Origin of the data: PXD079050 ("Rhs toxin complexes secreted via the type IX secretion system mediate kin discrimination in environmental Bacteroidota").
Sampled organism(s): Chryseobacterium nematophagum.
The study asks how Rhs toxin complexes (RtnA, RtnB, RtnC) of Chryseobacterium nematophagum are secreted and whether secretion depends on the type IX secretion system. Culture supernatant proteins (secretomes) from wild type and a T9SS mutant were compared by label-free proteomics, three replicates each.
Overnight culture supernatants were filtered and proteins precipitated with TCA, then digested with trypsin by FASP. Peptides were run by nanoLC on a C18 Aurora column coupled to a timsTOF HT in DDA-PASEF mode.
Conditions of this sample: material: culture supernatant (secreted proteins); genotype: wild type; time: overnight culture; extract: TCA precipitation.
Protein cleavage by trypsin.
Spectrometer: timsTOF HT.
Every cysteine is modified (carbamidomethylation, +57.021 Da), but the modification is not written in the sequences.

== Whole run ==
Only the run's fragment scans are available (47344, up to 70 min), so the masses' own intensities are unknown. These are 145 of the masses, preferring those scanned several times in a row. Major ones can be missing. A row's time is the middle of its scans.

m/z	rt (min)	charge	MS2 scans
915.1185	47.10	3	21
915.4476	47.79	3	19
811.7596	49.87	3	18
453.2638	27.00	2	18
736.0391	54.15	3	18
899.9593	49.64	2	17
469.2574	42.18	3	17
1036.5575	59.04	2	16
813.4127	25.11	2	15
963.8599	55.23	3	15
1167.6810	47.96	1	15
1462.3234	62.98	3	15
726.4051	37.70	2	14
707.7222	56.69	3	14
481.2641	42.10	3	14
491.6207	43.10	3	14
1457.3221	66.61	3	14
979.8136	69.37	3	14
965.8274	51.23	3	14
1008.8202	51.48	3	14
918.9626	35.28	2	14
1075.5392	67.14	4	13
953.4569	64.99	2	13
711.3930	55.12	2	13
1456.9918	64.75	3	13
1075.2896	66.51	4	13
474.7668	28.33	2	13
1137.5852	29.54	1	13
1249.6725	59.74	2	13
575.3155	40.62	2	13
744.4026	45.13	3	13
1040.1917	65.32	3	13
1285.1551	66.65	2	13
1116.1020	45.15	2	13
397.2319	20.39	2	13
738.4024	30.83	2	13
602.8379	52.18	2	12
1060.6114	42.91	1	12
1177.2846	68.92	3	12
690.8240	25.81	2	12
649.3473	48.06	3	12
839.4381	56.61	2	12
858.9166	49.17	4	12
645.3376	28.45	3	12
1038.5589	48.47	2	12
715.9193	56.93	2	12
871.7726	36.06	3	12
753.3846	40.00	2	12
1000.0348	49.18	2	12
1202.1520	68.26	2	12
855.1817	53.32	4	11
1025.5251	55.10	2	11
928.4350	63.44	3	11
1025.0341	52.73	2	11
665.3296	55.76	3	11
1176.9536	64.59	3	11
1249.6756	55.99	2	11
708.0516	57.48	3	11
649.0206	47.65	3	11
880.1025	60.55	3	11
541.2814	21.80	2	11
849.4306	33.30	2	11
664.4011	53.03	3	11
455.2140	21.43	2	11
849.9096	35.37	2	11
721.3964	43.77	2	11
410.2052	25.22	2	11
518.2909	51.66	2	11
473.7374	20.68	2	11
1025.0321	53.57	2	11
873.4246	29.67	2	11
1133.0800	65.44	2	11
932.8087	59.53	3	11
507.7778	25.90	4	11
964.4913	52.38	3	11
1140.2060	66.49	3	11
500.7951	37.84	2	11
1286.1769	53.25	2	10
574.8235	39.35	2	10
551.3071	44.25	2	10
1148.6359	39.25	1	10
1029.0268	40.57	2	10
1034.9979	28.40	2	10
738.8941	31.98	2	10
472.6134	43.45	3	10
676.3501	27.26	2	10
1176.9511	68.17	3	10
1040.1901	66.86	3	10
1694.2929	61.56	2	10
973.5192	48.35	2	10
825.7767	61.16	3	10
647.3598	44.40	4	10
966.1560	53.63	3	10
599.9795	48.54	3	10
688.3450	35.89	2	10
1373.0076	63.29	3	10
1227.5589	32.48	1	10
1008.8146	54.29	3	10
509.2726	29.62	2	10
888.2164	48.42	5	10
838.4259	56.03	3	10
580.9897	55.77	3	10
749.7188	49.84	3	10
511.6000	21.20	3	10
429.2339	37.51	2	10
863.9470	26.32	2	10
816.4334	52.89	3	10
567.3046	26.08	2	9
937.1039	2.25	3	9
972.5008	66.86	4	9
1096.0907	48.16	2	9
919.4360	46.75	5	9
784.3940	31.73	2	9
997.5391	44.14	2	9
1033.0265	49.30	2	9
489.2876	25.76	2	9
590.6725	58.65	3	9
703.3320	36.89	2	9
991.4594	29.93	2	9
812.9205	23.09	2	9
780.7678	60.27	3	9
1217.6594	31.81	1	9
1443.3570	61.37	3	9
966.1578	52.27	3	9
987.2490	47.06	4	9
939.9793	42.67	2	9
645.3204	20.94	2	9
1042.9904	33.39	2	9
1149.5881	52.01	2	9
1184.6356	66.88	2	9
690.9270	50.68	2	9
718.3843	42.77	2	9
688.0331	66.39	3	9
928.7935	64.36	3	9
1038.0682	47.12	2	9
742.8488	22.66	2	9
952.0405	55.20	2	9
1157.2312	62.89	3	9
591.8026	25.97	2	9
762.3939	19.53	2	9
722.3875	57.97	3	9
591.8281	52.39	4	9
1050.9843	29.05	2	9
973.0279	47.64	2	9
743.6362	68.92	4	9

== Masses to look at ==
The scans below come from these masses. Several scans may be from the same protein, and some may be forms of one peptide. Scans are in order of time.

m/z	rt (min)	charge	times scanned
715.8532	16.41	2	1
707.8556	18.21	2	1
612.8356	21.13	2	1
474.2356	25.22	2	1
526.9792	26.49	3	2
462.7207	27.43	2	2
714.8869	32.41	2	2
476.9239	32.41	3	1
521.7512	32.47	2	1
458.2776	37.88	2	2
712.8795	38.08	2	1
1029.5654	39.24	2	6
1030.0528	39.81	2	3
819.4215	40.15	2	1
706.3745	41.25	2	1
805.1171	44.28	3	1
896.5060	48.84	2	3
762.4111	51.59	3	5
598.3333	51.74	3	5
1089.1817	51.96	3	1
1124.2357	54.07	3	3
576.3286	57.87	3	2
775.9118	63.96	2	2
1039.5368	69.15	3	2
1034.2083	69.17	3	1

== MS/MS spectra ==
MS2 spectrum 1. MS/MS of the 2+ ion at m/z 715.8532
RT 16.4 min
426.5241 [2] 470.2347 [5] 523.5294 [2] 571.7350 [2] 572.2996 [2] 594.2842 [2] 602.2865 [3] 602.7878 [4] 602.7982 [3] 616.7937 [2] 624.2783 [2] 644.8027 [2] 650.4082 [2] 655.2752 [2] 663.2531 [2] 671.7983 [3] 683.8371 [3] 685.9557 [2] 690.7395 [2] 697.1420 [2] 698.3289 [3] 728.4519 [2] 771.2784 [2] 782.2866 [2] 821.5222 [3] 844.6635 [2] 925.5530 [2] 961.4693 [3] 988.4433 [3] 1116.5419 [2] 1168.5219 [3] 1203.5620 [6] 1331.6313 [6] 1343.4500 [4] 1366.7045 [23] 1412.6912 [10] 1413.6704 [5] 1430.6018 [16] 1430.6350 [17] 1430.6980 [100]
Interpretation: VQSKEELM[Oxidation]HADK
Confidence: 90%
Annotation:
y4 470.2347
y8 988.4433
y9 +K 1116.5419
y10 +S 1203.5620
y10(2+) 602.2865
y11 +Q 1331.6313
b5 572.2996
b8 +ELM[Oxidation] 961.4693
p 1430.6980
y10(2+) M+1 602.7878

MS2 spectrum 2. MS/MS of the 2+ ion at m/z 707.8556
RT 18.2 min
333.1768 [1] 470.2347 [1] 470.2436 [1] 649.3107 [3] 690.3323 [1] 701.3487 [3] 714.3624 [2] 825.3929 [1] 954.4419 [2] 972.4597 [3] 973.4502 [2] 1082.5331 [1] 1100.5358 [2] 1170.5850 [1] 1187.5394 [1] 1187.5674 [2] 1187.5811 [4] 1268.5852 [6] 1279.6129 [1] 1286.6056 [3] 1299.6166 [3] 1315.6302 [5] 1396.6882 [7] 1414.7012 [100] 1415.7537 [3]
Compared with scan 1, this peptide measures about 16.00 Da lighter. Shared peaks include that scan's y4. Shifted by that mass: that scan's y8 to 972.4597, y9 to 1100.5358, y10 to 1187.5674, y11 to 1315.6302.
Interpretation: VQSKEELMHADK
Confidence: 99%
Annotation:
y3 +ADK 333.1768
y4 +H 470.2347
y6 +LM 714.3624
y8 +EE 972.4597
y9 +K 1100.5358
y10 +S 1187.5674
y11 +Q 1315.6302
b6 701.3487
b9 +LMH 1082.5331
b11 +AD 1268.5852
y7-H2O 825.3929
y8-H2O 954.4419
y11-H2O(2+) 649.3107
p 1414.7012

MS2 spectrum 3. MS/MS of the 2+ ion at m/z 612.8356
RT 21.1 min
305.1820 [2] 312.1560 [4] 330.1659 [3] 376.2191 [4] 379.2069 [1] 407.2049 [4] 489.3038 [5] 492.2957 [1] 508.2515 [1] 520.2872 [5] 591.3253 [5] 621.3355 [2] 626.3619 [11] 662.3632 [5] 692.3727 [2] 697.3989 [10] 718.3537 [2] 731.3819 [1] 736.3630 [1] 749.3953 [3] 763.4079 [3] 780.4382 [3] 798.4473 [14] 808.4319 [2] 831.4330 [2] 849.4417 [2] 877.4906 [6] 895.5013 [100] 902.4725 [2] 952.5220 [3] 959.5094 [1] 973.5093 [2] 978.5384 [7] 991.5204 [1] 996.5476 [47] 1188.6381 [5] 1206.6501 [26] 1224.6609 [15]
Interpretation: EVTPTAHIAASK
Confidence: 99%
Annotation:
y3 +ASK 305.1820
y4 +A 376.2191
y5 +I 489.3038
y6 +H 626.3619
y7 +A 697.3989
y8 +T 798.4473
y9 +P 895.5013
y10 +T 996.5476
b3 +EVT 330.1659
b7 736.3630
b8 +I 849.4417
b10 +AA 991.5204
y8-H2O 780.4382
y9-H2O 877.4906
y10-H2O 978.5384
b3-H2O 312.1560
b7-H2O 718.3537
b8-H2O 831.4330
b9-H2O 902.4725
b10-H2O 973.5093
p 1224.6609
int PTAH 407.2049
int PTAHI 520.2872
int PTAHIA 591.3253

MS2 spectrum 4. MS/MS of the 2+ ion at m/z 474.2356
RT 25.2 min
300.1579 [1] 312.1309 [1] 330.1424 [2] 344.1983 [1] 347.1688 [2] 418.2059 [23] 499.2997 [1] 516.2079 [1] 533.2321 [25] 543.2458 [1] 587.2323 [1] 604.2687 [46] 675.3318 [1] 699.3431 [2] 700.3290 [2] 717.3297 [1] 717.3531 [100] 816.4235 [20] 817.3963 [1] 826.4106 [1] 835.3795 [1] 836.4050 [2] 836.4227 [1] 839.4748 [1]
Interpretation: MVLADAGDR
Confidence: 99%
Annotation:
y3 +GDR 347.1688
y4 +A 418.2059
y5 +D 533.2321
y6 +A 604.2687
y7 +L 717.3531
y8 +V 816.4235
b3 +MVL 344.1983
y3-NH3 330.1424
y5-NH3 516.2079
y7-H2O 699.3431
y7-NH3 700.3290
int LAD 300.1579

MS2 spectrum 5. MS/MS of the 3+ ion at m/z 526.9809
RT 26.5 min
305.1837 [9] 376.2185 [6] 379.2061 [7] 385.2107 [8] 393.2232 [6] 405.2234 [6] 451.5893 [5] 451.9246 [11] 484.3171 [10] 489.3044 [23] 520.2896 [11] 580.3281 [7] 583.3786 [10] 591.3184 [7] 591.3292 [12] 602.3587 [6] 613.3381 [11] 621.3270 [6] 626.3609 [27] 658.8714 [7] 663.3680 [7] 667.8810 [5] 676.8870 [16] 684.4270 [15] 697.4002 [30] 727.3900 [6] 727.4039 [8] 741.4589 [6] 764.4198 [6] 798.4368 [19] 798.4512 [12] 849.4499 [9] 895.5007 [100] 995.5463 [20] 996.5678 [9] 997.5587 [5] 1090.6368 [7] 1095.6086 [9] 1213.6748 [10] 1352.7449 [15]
Relative to scan 3, this peptide measures about 354.26 Da heavier. Recurring here: that scan's y3, y4, y5, y6, y7, y8 and y9. Shifted by that mass: scan 3's b3 to 684.4270 (b6 here), b7 to 1090.6368 (b10 here).
Interpretation: LLKEVTPTAHIAASK
Confidence: 99%
Annotation:
y3 +ASK 305.1837
y4 +A 376.2185
y5 +I 489.3044
y6 +H 626.3609
y7 +A 697.4002
y8 +T 798.4512
y9 +P 895.5007
y11 +VT 1095.6086
y13 +KE 1352.7449
y13(2+) 676.8870
y13(3+) 451.5893
b4 484.3171
b5 +V 583.3786
b6 +T 684.4270
b10 1090.6368
b11(2+) +I 602.3587
y13-H2O(2+) 667.8810
int AHIA 393.2232
int PTAHI 520.2896
int PTAHIA 591.3292

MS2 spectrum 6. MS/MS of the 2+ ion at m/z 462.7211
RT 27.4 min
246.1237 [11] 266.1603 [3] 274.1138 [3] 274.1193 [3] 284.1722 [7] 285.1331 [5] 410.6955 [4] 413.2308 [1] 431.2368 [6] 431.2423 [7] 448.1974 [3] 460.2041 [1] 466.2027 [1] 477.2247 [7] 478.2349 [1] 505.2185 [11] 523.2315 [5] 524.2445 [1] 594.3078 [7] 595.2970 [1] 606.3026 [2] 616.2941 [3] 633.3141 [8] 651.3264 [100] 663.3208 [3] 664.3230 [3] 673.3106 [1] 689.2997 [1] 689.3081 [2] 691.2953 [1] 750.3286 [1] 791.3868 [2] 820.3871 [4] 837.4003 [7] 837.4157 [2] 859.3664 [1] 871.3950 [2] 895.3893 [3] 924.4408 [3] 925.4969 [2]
Interpretation: SWGYFHK
Confidence: 99%
Annotation:
y2 +HK 284.1722
y3 +F 431.2423
y4 +Y 594.3078
y5 +G 651.3264
y6 +W 837.4003
b2 +SW 274.1193
y2-H2O 266.1603
y3-H2O 413.2308
y6-NH3 820.3871
y6-NH3(2+) 410.6955
a2 246.1237
p 924.4408
int FH 285.1331
int YFH 448.1974
int GYFH 505.2185

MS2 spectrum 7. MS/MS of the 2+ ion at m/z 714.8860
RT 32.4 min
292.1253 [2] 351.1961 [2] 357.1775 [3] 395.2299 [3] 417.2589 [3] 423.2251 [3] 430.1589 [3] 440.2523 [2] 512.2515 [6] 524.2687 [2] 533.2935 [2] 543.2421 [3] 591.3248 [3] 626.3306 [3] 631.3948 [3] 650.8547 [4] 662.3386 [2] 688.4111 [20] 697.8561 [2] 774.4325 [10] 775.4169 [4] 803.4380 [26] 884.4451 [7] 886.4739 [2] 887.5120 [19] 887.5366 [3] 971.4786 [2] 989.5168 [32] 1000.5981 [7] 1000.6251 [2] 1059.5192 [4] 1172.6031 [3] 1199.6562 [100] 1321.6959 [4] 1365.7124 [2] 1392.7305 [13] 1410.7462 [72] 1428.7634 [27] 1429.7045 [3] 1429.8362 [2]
Interpretation: QTPIWDGTLGGKR
Confidence: 99%
Annotation:
y4 417.2589
y6 +TL 631.3948
y7 +G 688.4111
y8 +D 803.4380
y9 +W 989.5168
y11 +PI 1199.6562
y12(2+) +T 650.8547
b4 440.2523
b5 +W 626.3306
y11-H2O(2+) 591.3248
b4-NH3 423.2251
p 1428.7634
int PIWD 512.2515

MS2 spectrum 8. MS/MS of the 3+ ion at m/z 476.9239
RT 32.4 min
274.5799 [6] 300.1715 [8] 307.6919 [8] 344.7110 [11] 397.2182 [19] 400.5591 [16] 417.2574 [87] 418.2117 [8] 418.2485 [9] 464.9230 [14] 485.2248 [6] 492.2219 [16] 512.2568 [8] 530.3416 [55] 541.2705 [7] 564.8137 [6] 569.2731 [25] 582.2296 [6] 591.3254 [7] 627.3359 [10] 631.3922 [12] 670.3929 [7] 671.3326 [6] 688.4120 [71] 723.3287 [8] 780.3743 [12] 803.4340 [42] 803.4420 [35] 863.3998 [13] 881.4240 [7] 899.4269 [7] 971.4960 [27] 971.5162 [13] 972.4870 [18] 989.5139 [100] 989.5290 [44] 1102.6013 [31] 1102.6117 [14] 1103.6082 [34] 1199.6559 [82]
The same neutral mass as scan 7, at another charge and at about the same time. The peaks in common include scan 7's y4, y6, y7, y8, y9 and y11.
Interpretation: QTPIWDGTLGGKR
Confidence: 99%
Annotation:
y4 417.2574
y5 +L 530.3416
y6 +T 631.3922
y7 +G 688.4120
y7(2+) 344.7110
y8 +D 803.4340
y9 +W 989.5139
y10 +I 1102.6013
y11 +P 1199.6559
y11(3+) 400.5591
b8 899.4269
y9-NH3 972.4870
y11-H2O(2+) 591.3254
b7-H2O 780.3743
b8-H2O 881.4240
int IW 300.1715
int PIWDG 569.2731
y10 M+1 1103.6082

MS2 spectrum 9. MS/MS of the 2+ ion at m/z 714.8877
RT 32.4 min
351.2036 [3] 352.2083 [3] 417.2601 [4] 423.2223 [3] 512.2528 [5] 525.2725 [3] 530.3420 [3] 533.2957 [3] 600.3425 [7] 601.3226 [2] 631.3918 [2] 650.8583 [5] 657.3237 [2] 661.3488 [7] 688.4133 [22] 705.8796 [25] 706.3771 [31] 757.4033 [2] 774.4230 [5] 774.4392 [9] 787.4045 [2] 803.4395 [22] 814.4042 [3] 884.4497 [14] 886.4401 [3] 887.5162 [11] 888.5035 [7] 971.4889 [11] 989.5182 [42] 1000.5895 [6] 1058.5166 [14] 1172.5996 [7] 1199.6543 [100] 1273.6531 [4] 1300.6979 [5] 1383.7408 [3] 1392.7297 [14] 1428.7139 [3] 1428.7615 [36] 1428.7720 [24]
The same precursor as scan 7 and at about the same time. Shared peaks include that scan's y4, y6, y7, y8, y9, y11 and y12(2+).
Interpretation: QTPIWDGTLGGKR
Confidence: 99%
Annotation:
y4 417.2601
y5 +L 530.3420
y6 +T 631.3918
y7 +G 688.4133
y8 +D 803.4395
y9 +W 989.5182
y11 +PI 1199.6543
y12 +T 1300.6979
y12(2+) 650.8583
b4-NH3 423.2223
p-H2O(2+) 705.8796
p-NH3(2+) 706.3771
p 1428.7615
int PIWD 512.2528

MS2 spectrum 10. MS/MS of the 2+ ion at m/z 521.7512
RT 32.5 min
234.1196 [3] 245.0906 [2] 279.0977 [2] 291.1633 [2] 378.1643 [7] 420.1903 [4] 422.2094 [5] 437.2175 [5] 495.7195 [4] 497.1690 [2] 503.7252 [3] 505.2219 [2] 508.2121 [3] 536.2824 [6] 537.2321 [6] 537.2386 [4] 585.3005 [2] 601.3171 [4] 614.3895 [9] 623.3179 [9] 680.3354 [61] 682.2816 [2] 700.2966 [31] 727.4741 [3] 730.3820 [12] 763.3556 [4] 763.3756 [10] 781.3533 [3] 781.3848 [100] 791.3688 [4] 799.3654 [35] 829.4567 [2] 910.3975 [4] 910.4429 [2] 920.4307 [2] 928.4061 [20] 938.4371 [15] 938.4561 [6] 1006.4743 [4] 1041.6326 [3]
Interpretation: NFTGSVFDR
Confidence: 99%
Annotation:
y3 +FDR 437.2175
y4 +V 536.2824
y5 +S 623.3179
y6 +G 680.3354
y7 +T 781.3848
b4 420.1903
y7-H2O 763.3756
y8-H2O 910.4429
b2-NH3 245.0906
a2 234.1196

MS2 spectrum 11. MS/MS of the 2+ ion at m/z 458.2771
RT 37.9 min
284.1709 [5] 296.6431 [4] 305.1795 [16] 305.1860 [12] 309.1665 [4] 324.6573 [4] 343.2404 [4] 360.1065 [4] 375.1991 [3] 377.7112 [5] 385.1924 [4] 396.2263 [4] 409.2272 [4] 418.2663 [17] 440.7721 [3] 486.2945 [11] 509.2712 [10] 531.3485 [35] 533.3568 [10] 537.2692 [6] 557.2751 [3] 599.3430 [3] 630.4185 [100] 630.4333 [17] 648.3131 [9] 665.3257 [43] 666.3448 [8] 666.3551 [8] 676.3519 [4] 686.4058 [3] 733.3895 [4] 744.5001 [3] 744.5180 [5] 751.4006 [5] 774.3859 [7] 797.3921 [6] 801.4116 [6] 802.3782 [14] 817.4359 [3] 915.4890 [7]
Interpretation: DGIVLITGK
Confidence: 99%
Annotation:
y3 +TGK 305.1795
y4 +I 418.2663
y5 +L 531.3485
y6 +V 630.4185

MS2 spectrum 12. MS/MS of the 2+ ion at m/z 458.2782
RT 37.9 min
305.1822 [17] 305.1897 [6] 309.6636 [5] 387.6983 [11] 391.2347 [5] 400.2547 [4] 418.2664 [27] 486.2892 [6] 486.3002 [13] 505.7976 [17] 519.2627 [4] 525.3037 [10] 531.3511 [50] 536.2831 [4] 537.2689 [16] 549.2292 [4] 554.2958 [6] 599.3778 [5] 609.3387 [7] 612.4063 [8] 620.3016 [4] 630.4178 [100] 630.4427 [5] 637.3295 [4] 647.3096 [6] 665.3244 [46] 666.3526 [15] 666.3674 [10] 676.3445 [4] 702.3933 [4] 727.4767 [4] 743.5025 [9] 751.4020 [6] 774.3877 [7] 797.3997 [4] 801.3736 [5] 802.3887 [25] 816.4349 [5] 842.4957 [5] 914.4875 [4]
The same precursor as scan 11 and at about the same time. The peaks in common include that scan's y3, y4, y5 and y6.
Interpretation: DGIVLITGK
Confidence: 99%
Annotation:
y3 +TGK 305.1822
y4 +I 418.2664
y5 +L 531.3511
y6 +V 630.4178
y7 +I 743.5025
y4-H2O 400.2547
y6-H2O 612.4063
Looks chimeric with: MDIPADKIPELK [z=3] - y4 486.2892, y5 599.3778, y6 727.4767, y7 842.4957

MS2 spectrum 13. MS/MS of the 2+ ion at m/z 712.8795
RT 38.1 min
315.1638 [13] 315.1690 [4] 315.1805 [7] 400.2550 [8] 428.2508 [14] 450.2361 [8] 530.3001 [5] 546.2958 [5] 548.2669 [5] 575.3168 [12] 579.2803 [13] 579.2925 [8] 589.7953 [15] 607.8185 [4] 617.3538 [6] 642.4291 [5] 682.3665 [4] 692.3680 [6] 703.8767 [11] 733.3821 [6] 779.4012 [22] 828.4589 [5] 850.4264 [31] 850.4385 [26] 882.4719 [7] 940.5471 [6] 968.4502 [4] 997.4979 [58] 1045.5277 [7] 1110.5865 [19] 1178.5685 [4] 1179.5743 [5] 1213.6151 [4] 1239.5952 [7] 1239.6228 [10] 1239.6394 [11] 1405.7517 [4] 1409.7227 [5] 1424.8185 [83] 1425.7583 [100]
Interpretation: GKEIFASIETMAK
Confidence: 99%
Annotation:
y4 450.2361
y5 +E 579.2803
y6 +I 692.3680
y7 +S 779.4012
y8 +A 850.4385
y9 +F 997.4979
y10 +I 1110.5865
y11 +E 1239.6228
b3 +GKE 315.1638
b4 +I 428.2508
b5 +F 575.3168
b7 +AS 733.3821
b6-NH3(2+) 315.1690
b8-H2O 828.4589
a4 400.2550
p-H2O(2+) 703.8767

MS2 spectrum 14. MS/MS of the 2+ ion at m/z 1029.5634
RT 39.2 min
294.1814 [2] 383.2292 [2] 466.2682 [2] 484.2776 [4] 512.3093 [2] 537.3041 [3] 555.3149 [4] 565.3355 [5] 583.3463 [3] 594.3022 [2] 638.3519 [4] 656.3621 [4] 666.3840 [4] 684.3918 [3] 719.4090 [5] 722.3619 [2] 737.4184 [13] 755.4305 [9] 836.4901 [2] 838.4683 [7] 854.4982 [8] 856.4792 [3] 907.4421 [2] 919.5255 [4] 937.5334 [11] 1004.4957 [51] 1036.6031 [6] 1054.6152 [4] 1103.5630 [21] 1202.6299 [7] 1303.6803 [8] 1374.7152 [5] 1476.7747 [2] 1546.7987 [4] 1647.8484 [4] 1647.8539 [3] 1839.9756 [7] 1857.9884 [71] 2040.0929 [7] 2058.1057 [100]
Interpretation: TVPLTATATVVPGQQYHFK
Confidence: 99%
Annotation:
y2 +FK 294.1814
y4 +YH 594.3022
y5 +Q 722.3619
y7 +GQ 907.4421
y8 +P 1004.4957
y9 +V 1103.5630
y10 +V 1202.6299
y11 +T 1303.6803
y12 +A 1374.7152
y14 +AT 1546.7987
y15 +T 1647.8484
y17 +PL 1857.9884
b5 512.3093
b6 +A 583.3463
b7 +T 684.3918
b8 +A 755.4305
b9 +T 856.4792
b11 +VV 1054.6152
y17-H2O 1839.9756
b6-H2O 565.3355
b7-H2O 666.3840
b8-H2O 737.4184
b9-H2O 838.4683
b10-H2O 937.5334
b11-H2O 1036.6031
p 2058.1057
int PLTA 383.2292
int PLTAT 484.2776
int PLTATA 555.3149

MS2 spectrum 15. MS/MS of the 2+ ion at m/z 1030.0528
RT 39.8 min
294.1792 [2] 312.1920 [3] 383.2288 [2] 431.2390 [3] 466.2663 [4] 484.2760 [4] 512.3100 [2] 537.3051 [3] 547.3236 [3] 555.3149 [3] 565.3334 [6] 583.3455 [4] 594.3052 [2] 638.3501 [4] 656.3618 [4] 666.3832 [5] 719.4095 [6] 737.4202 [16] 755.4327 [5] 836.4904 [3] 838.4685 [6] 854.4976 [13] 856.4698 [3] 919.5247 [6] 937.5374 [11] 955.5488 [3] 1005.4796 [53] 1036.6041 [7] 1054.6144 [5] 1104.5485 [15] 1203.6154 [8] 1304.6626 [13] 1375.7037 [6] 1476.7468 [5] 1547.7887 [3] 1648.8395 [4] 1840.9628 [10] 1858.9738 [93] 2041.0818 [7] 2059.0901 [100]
Compared with scan 14, the neutral mass is about 0.98 Da heavier. Shared peaks include scan 14's b5, b6, b8, b9, b11, y2 and y4. Moved by the same mass: that scan's y8 to 1005.4796, y9 to 1104.5485, y10 to 1203.6154, y11 to 1304.6626, y12 to 1375.7037.
Interpretation: TVPLTATATVVPGQQ[Deamidated]YHFK
Confidence: 50%
Not ruled out: TVPLTATATVVPGQ[Deamidated]QYHFK, probability 45%
Annotation (top candidate):
y2 +FK 294.1792
y3 +H 431.2390
y4 +Y 594.3052
y8 1005.4796
y9 +V 1104.5485
y10 +V 1203.6154
y11 +T 1304.6626
y12 +A 1375.7037
y13 +T 1476.7468
y14 +A 1547.7887
y15 +T 1648.8395
y17 +PL 1858.9738
b5 512.3100
b6 +A 583.3455
b8 +TA 755.4327
b9 +T 856.4698
b10 +V 955.5488
b11 +V 1054.6144
y17-H2O 1840.9628
b6-H2O 565.3334
b7-H2O 666.3832
b8-H2O 737.4202
b9-H2O 838.4685
b10-H2O 937.5374
b11-H2O 1036.6041
p 2059.0901
int PLT 312.1920
int PLTA 383.2288
int PLTAT 484.2760
int PLTATA 555.3149

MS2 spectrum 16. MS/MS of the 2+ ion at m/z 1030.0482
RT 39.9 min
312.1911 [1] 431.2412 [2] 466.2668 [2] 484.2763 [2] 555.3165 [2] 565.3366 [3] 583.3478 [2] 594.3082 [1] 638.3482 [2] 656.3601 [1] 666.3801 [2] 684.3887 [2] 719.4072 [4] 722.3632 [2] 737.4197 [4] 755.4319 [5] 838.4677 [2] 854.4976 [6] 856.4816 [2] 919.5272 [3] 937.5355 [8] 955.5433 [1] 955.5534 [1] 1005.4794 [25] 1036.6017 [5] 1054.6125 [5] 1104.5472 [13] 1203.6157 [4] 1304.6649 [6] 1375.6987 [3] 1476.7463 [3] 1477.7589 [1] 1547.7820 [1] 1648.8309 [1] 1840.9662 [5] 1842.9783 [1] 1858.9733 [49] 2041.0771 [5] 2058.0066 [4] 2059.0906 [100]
Relative to scan 14, this peptide measures about 0.97 Da heavier. The peaks in common include scan 14's b6, b7, b8, b9, b11, y4 and y5. Shifted by that mass: that scan's y8 to 1005.4794, y9 to 1104.5472, y10 to 1203.6157, y11 to 1304.6649, y12 to 1375.6987.
Interpretation: TVPLTATATVVPGQ[Deamidated]QYHFK
Confidence: 90%
Annotation:
y3 +HFK 431.2412
y4 +Y 594.3082
y5 +Q 722.3632
y8 +PGQ[Deamidated] 1005.4794
y9 +V 1104.5472
y10 +V 1203.6157
y11 +T 1304.6649
y12 +A 1375.6987
y13 +T 1476.7463
y14 +A 1547.7820
y15 +T 1648.8309
y17 +PL 1858.9733
b6 583.3478
b7 +T 684.3887
b8 +A 755.4319
b9 +T 856.4816
b10 +V 955.5433
b11 +V 1054.6125
y17-H2O 1840.9662
b6-H2O 565.3366
b7-H2O 666.3801
b8-H2O 737.4197
b9-H2O 838.4677
b10-H2O 937.5355
b11-H2O 1036.6017
p 2059.0906
int PLT 312.1911
int PLTAT 484.2763
int PLTATA 555.3165
y13 M+1 1477.7589

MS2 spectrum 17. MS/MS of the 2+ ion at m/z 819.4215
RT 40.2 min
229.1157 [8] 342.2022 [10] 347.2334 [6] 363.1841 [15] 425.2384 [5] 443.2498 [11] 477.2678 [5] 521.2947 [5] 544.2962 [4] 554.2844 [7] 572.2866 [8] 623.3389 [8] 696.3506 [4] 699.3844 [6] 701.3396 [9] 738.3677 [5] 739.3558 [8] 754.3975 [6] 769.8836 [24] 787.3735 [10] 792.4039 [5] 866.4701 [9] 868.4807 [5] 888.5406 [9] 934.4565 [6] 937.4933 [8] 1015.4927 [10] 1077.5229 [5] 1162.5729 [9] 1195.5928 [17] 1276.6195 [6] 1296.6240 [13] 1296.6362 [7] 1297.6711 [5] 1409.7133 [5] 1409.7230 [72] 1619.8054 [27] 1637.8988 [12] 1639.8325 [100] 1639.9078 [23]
Interpretation: VELTEEAKDFISEK
Confidence: 99%
Annotation:
y3 +SEK 363.1841
y5 +FI 623.3389
y6 +D 738.3677
y7 +K 866.4701
y8 +A 937.4933
y10 +EE 1195.5928
y11 +T 1296.6362
y12 +L 1409.7133
y13(2+) +E 769.8836
b2 +VE 229.1157
b3 +L 342.2022
b4 +T 443.2498
b5 +E 572.2866
b6 +E 701.3396
b9 +AKD 1015.4927
b10 +F 1162.5729
y12-H2O(2+) 696.3506
b4-H2O 425.2384
b5-H2O 554.2844
a5 544.2962

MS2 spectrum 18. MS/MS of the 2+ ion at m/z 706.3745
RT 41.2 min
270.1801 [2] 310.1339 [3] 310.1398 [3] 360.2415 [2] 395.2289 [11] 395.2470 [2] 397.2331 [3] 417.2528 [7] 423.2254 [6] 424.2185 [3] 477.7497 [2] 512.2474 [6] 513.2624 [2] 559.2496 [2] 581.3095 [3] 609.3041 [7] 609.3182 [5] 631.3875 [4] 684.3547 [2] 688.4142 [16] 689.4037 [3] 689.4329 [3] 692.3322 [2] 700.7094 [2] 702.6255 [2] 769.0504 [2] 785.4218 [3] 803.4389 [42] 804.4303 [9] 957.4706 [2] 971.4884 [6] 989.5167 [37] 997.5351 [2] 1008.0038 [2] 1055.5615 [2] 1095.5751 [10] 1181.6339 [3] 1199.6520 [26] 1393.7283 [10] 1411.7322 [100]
Relative to scan 8, this peptide measures about 17.02 Da lighter. Shared peaks include scan 8's y4, y6, y7, y8, y9 and y11.
Interpretation: [Gln->pyro-Glu]-QTPIWDGTLGGKR
Confidence: 99%
Annotation:
y3 +GKR 360.2415
y4 +G 417.2528
y6 +TL 631.3875
y7 +G 688.4142
y8 +D 803.4389
y9 +W 989.5167
y11 +PI 1199.6520
b3 +[Gln->pyro-Glu]-QTP 310.1398
b4 +I 423.2254
b5 +W 609.3041
y8-H2O 785.4218
y11-H2O 1181.6339
a4 395.2289
a5 581.3095
p 1411.7322
int PIWD 512.2474

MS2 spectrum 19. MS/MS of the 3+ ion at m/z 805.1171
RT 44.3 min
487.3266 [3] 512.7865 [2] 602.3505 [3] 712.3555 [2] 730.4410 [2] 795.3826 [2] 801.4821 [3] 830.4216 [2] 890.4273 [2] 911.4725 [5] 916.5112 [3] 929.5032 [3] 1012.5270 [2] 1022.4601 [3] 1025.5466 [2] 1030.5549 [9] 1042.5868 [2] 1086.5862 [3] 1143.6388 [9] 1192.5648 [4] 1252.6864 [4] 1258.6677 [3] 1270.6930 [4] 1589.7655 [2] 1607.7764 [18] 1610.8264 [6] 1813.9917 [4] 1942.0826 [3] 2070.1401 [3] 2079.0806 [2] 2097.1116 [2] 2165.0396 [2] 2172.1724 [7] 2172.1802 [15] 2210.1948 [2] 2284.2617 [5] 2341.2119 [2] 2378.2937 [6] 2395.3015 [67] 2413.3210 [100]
Interpretation: QLTEKETVILDLNDAKDGLIGK
Confidence: 99%
Annotation:
y5 487.3266
y6 +D 602.3505
y7 +K 730.4410
y8 +A 801.4821
y9 +D 916.5112
y10 +N 1030.5549
y11 +L 1143.6388
y12 +D 1258.6677
y17 1813.9917
y18 +K 1942.0826
y20 +TE 2172.1724
y20(2+) 1086.5862
b7 830.4216
b8 +V 929.5032
b9 +I 1042.5868
b11 +LD 1270.6930
b19 2097.1116
b20 +I 2210.1948
b6-NH3 712.3555
b8-H2O 911.4725
b9-NH3 1025.5466
b9-H2O(2+) 512.7865
b11-H2O 1252.6864
b19-H2O 2079.0806
p 2413.3210

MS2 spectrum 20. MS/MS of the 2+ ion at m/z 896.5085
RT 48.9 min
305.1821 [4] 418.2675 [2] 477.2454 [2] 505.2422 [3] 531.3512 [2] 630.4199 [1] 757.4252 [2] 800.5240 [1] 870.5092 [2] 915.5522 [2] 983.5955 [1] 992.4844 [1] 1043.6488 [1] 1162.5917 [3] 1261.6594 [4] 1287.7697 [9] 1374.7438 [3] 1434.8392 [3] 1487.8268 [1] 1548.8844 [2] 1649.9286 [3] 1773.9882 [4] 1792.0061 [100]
Compared with scan 12, this peptide measures about 876.46 Da heavier. The peaks in common include scan 12's y3, y4, y5 and y6.
Interpretation: AATNFPFKDGIVLITGK
Confidence: 99%
Annotation:
y3 +TGK 305.1821
y4 +I 418.2675
y5 +L 531.3512
y6 +V 630.4199
y8 +GI 800.5240
y9 +D 915.5522
y10 +K 1043.6488
y12 +PF 1287.7697
y13 +F 1434.8392
y14 +N 1548.8844
y15 +T 1649.9286
b5 505.2422
b9 992.4844
b11 +GI 1162.5917
b12 +V 1261.6594
b13 +L 1374.7438
b14 +I 1487.8268
a5 477.2454
p 1792.0061

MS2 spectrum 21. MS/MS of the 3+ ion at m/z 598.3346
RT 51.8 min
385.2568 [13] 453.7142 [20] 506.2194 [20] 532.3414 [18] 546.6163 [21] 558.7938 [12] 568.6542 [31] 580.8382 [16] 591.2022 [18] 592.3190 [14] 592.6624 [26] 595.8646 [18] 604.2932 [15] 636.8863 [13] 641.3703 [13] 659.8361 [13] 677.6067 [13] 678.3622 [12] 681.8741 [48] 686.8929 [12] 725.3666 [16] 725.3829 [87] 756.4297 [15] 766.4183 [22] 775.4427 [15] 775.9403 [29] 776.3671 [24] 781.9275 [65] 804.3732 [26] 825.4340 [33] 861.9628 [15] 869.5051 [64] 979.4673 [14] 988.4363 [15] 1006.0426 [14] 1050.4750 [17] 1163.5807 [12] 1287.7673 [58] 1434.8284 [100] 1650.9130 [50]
Against scan 20, the neutral mass is about 0.98 Da heavier. Shared peaks include scan 20's y12 and y13. Shifted by that mass: scan 20's b5 to 506.2194, b11 to 1163.5807, y15 to 1650.9130.
Interpretation: AATN[Deamidated]FPFKDGIVLITGK
Confidence: 50%
Annotation:
y11(2+) 595.8646
y12 +P 1287.7673
y13 +F 1434.8284
y14(2+) +N[Deamidated] 775.4427
y15 +T 1650.9130
b5 506.2194
b10 1050.4750
b11 +I 1163.5807
y14-H2O(2+) 766.4183
p-H2O(3+) 592.3190
p-NH3(3+) 592.6624

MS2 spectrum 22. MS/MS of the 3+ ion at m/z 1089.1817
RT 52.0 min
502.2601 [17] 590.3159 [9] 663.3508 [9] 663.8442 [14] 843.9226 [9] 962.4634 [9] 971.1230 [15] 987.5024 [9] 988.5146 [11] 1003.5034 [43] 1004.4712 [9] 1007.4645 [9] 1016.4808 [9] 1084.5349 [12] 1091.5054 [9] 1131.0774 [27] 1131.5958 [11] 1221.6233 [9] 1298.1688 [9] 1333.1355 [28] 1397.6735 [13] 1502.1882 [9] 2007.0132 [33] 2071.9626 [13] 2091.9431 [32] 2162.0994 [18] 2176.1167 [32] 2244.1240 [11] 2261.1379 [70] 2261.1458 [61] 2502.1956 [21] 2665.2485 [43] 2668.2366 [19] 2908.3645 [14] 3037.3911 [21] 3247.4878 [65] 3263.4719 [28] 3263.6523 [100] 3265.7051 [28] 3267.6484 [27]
Interpretation: unknown

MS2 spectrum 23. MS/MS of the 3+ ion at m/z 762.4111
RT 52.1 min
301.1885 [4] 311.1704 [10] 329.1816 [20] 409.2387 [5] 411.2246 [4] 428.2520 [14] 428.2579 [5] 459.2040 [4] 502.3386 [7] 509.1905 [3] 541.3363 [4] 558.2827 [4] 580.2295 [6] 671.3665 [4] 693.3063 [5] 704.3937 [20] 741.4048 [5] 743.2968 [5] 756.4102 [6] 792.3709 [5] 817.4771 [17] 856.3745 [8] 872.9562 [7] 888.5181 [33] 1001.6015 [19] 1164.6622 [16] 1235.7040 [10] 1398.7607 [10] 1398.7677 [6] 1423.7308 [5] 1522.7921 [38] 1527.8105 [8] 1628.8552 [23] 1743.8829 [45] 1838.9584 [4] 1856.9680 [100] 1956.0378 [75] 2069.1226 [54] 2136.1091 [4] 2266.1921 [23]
Interpretation: no peptide assigned
Seems to contain ions of: NTLVLDTEYAYIALSDKGVAK [z=3] - b3 329.1816, b4 428.2520, y5 502.3386, b5 541.3363, y7 704.3937, y8 817.4771, y9 888.5181, y10 1001.6015, y11 1164.6622, y12 1235.7040, y13 1398.7607, y14 1527.8105, y15 1628.8552, y16 1743.8829, y17 1856.9680, y18 1956.0378, y19 2069.1226

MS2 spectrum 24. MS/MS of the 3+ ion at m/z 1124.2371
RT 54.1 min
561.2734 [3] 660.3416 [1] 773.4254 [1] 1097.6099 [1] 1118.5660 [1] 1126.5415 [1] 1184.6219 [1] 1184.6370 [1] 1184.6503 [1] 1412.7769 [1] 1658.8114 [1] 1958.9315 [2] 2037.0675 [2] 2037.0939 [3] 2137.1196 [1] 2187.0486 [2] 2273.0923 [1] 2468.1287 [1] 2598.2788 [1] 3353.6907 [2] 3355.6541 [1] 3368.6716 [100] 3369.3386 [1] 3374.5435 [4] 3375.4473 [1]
Interpretation: DVLISTGSNSCVTPNISNVQ[Deamidated]VSPNLLVSNANR
Confidence: 50%
Not ruled out: DVLISTGSNSCVTPNISN[Deamidated]VQVSPNLLVSNANR, probability 20%; DVLISTGSNSCVTPNISNVQVSPNLLVSNANR with an M+1 precursor, probability 15%
Annotation (top candidate):
y5 561.2734
y6 +V 660.3416
y7 +L 773.4254
y10 +PNL 1097.6099
y11 +S 1184.6370
y13 +Q[Deamidated]V 1412.7769
y19 2037.0675
b16 1658.8114
b19 +SNV 1958.9315
b21 +Q[Deamidated]V 2187.0486
b25 2598.2788
b24-NH3 2468.1287
p-NH3(3+) 1118.5660

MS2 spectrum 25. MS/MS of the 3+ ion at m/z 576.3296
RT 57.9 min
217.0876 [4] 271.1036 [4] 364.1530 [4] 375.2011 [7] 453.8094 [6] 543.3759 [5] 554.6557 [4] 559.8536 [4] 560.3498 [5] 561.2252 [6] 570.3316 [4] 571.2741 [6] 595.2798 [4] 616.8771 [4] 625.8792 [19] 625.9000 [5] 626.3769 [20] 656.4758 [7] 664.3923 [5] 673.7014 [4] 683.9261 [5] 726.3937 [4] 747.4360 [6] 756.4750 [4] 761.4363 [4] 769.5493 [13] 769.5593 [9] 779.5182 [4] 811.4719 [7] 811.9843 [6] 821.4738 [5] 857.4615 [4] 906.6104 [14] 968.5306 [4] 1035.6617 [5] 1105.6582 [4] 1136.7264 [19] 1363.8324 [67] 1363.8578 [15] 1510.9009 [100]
Interpretation: SEFLNTEHLLLGIIK
Confidence: 99%
Annotation:
y5 543.3759
y6 +L 656.4758
y7 +L 769.5593
y8 +H 906.6104
y8(2+) 453.8094
y9 +E 1035.6617
y10 +T 1136.7264
y11(2+) +N 625.8792
y12 +L 1363.8324
y13 +F 1510.9009
b3 +SEF 364.1530
y10-H2O(2+) 559.8536
y10-NH3(2+) 560.3498
y11-H2O(2+) 616.8771
y13-NH3(2+) 747.4360
y14-H2O(2+) 811.4719
p-H2O(3+) 570.3316
int FLN 375.2011
y11(2+) M+1 626.3769

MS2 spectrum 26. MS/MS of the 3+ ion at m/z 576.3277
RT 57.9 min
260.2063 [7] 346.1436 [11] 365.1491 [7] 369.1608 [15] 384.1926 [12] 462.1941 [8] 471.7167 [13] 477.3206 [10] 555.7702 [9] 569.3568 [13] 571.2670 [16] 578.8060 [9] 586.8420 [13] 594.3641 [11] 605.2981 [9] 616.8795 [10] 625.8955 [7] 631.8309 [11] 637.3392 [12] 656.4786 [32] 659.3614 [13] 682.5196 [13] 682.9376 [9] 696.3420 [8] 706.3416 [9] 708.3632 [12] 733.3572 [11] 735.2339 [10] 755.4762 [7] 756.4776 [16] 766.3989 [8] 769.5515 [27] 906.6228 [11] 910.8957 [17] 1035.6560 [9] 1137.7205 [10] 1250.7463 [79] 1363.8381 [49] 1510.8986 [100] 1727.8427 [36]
Same precursor as scan 25 and at about the same time. Recurring here: that scan's y6, y7, y8, y9, y12 and y13.
Interpretation: SEFLNTEHLLLGIIK
Confidence: 99%
Annotation:
y6 656.4786
y7 +L 769.5515
y8 +H 906.6228
y9 +E 1035.6560
y11 +NT 1250.7463
y12 +L 1363.8381
y13 +F 1510.8986
y11-H2O(2+) 616.8795
b3-H2O 346.1436
int HLLL 477.3206

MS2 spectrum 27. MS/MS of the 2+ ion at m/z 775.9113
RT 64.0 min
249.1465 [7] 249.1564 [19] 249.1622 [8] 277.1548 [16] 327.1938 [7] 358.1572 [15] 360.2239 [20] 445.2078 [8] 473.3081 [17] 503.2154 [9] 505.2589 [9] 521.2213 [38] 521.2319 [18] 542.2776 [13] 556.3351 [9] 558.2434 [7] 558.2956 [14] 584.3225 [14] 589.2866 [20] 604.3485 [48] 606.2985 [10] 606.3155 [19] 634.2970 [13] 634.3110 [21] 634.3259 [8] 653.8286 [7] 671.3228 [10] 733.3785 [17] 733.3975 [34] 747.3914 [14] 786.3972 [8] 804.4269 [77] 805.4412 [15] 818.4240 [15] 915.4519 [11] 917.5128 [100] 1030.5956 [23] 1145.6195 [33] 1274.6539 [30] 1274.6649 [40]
Interpretation: YIEDLLAEMLVNK
Confidence: 99%
Annotation:
y3 +VNK 360.2239
y4 +L 473.3081
y5 +M 604.3485
y6 +E 733.3975
y7 +A 804.4269
y8 +L 917.5128
y9 +L 1030.5956
y10 +D 1145.6195
y11 +E 1274.6649
b2 +YI 277.1548
b4 +ED 521.2213
b5 +L 634.3110
b6 +L 747.3914
b7 +A 818.4240
b4-H2O 503.2154
a2 249.1622
a5 606.3155
int LAEM 445.2078

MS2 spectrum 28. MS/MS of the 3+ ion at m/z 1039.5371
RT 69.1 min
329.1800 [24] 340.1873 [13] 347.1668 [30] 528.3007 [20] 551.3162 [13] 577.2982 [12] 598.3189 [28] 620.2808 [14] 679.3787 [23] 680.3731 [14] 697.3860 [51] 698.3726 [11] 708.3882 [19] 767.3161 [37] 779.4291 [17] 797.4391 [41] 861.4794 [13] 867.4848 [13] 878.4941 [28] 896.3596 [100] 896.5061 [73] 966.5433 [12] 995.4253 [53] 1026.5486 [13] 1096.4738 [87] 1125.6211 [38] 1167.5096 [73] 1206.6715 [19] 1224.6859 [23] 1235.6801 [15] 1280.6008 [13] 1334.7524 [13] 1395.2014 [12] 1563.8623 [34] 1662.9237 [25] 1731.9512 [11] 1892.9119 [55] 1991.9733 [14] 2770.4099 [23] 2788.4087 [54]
Interpretation: SLQPATVTVEVVPEIVSSLATVEM[Oxidation]CIGDR
Confidence: 98%
Annotation:
y3 +GDR 347.1668
y5 +CI 620.2808
y6 +M[Oxidation] 767.3161
y7 +E 896.3596
y8 +V 995.4253
y9 +T 1096.4738
y10 +A 1167.5096
y11 +L 1280.6008
y17 1892.9119
y18 +V 1991.9733
y26 2788.4087
b3 +SLQ 329.1800
b6 +PAT 598.3189
b7 +V 697.3860
b10 +TVE 1026.5486
b11 +V 1125.6211
b12 +V 1224.6859
b15 +PEI 1563.8623
b16 +V 1662.9237
b26 2770.4099
b7-H2O 679.3787
b12-H2O 1206.6715
b17-H2O 1731.9512
int PEI 340.1873

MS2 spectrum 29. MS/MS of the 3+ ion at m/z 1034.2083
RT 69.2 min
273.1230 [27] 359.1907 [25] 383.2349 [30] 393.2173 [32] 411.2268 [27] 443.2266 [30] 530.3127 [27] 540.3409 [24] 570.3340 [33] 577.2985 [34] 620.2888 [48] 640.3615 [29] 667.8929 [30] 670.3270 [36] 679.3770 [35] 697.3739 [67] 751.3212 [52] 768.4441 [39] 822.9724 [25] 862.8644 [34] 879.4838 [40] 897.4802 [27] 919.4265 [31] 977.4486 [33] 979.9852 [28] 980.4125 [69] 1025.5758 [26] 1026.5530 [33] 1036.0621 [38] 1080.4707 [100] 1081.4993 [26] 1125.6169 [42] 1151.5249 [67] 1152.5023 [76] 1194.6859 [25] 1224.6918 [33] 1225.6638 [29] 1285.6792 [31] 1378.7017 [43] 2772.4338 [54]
Against scan 28, the neutral mass is about 15.99 Da lighter. Recurring here: scan 28's b10, b11, b12 and y5. Moved by the same mass: that scan's y6 to 751.3212, y9 to 1080.4707, y10 to 1151.5249, y26 to 2772.4338.
Interpretation: SLQPATVTVEVVPEIVSSLATVEMCIGDR
Confidence: 90%
Annotation:
y5 620.2888
y6 +M 751.3212
y9 +TVE 1080.4707
y10 +A 1151.5249
y26 2772.4338
b10 1026.5530
b11 +V 1125.6169
b12 +V 1224.6918
y2-NH3 273.1230
y4-NH3 443.2266
y18-NH3(2+) 979.9852
b7-H2O 679.3770
b9-H2O 879.4838

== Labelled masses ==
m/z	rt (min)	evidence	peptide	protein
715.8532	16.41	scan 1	VQSKEELM[Oxidation]HADK	Ferritin (A0A3M7LD18)
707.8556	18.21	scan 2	VQSKEELMHADK	Ferritin (A0A3M7LD18)
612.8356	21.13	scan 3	EVTPTAHIAASK	Gliding motility-associated C-terminal domain-containing protein (A0A3M7L9A1)
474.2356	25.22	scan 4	MVLADAGDR	Gliding motility-associated C-terminal domain-containing protein (A0A3M7L9A1)
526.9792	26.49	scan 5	LLKEVTPTAHIAASK	Gliding motility-associated C-terminal domain-containing protein (A0A3M7L9A1)
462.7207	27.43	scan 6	SWGYFHK	Gliding motility-associated C-terminal domain-containing protein (A0A3M7L9A1)
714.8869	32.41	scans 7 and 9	QTPIWDGTLGGKR	Gliding motility-associated C-terminal domain-containing protein (A0A3M7L9A1)
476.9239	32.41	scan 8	QTPIWDGTLGGKR	Gliding motility-associated C-terminal domain-containing protein (A0A3M7L9A1)
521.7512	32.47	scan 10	NFTGSVFDR	Gliding motility-associated C-terminal domain-containing protein (A0A3M7L9A1)
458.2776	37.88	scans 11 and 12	DGIVLITGK	Gliding motility-associated C-terminal domain-containing protein (A0A3M7L9A1)
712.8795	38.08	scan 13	GKEIFASIETMAK	Acyl carrier protein (A0A3M7TDZ8)
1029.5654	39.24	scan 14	TVPLTATATVVPGQQYHFK	Gliding motility-associated C-terminal domain-containing protein (A0A3M7L9A1)
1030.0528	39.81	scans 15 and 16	TVPLTATATVVPGQ[Deamidated]QYHFK	Gliding motility-associated C-terminal domain-containing protein (A0A3M7L9A1)
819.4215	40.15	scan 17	VELTEEAKDFISEK	ATP-dependent Clp protease ATP-binding subunit (A0A3M7LEQ3)
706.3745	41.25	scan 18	[Gln->pyro-Glu]-QTPIWDGTLGGKR	Gliding motility-associated C-terminal domain-containing protein (A0A3M7L9A1)
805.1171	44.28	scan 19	QLTEKETVILDLNDAKDGLIGK	ATP-dependent Clp protease ATP-binding subunit (A0A3M7LEQ3)
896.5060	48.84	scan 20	AATNFPFKDGIVLITGK	Gliding motility-associated C-terminal domain-containing protein (A0A3M7L9A1)
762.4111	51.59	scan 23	not assigned	-
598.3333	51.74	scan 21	AATN[Deamidated]FPFKDGIVLITGK (uncertain)	Gliding motility-associated C-terminal domain-containing protein (A0A3M7L9A1), if the peptide is right
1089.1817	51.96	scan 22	not assigned	-
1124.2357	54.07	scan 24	DVLISTGSNSCVTPNISNVQ[Deamidated]VSPNLLVSNANR (only a guess)	Gliding motility-associated C-terminal domain-containing protein (A0A3M7L9A1), if the peptide is right
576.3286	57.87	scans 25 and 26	SEFLNTEHLLLGIIK	ATP-dependent Clp protease ATP-binding subunit (A0A3M7LEQ3)
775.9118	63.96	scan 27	YIEDLLAEMLVNK	ATP-dependent Clp protease ATP-binding subunit (A0A3M7LEQ3)
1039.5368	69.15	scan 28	SLQPATVTVEVVPEIVSSLATVEM[Oxidation]CIGDR	Gliding motility-associated C-terminal domain-containing protein (A0A3M7L9A1)
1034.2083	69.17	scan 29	SLQPATVTVEVVPEIVSSLATVEMCIGDR	Gliding motility-associated C-terminal domain-containing protein (A0A3M7L9A1)

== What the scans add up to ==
- Scans 3, 4, 5, 6, 7, 8, 9, 10, 11, 12, 14, 15, 16, 18, 20, 28 and 29: 10 peptides of Gliding motility-associated C-terminal domain-containing protein (D1632_13400, A0A3M7L9A1). These scans cover residues 95-118, 262-289, 475-489, 542-570, 725-733 and 744-756 of its 789 residues. Scans 21 and 24 may belong here too.
- Scans 17, 19, 25, 26 and 27: 4 peptides of ATP-dependent Clp protease ATP-binding subunit (D1631_03040, A0A3M7LEQ3). These scans cover residues 25-39, 765-778 and 796-830 of its 844 residues.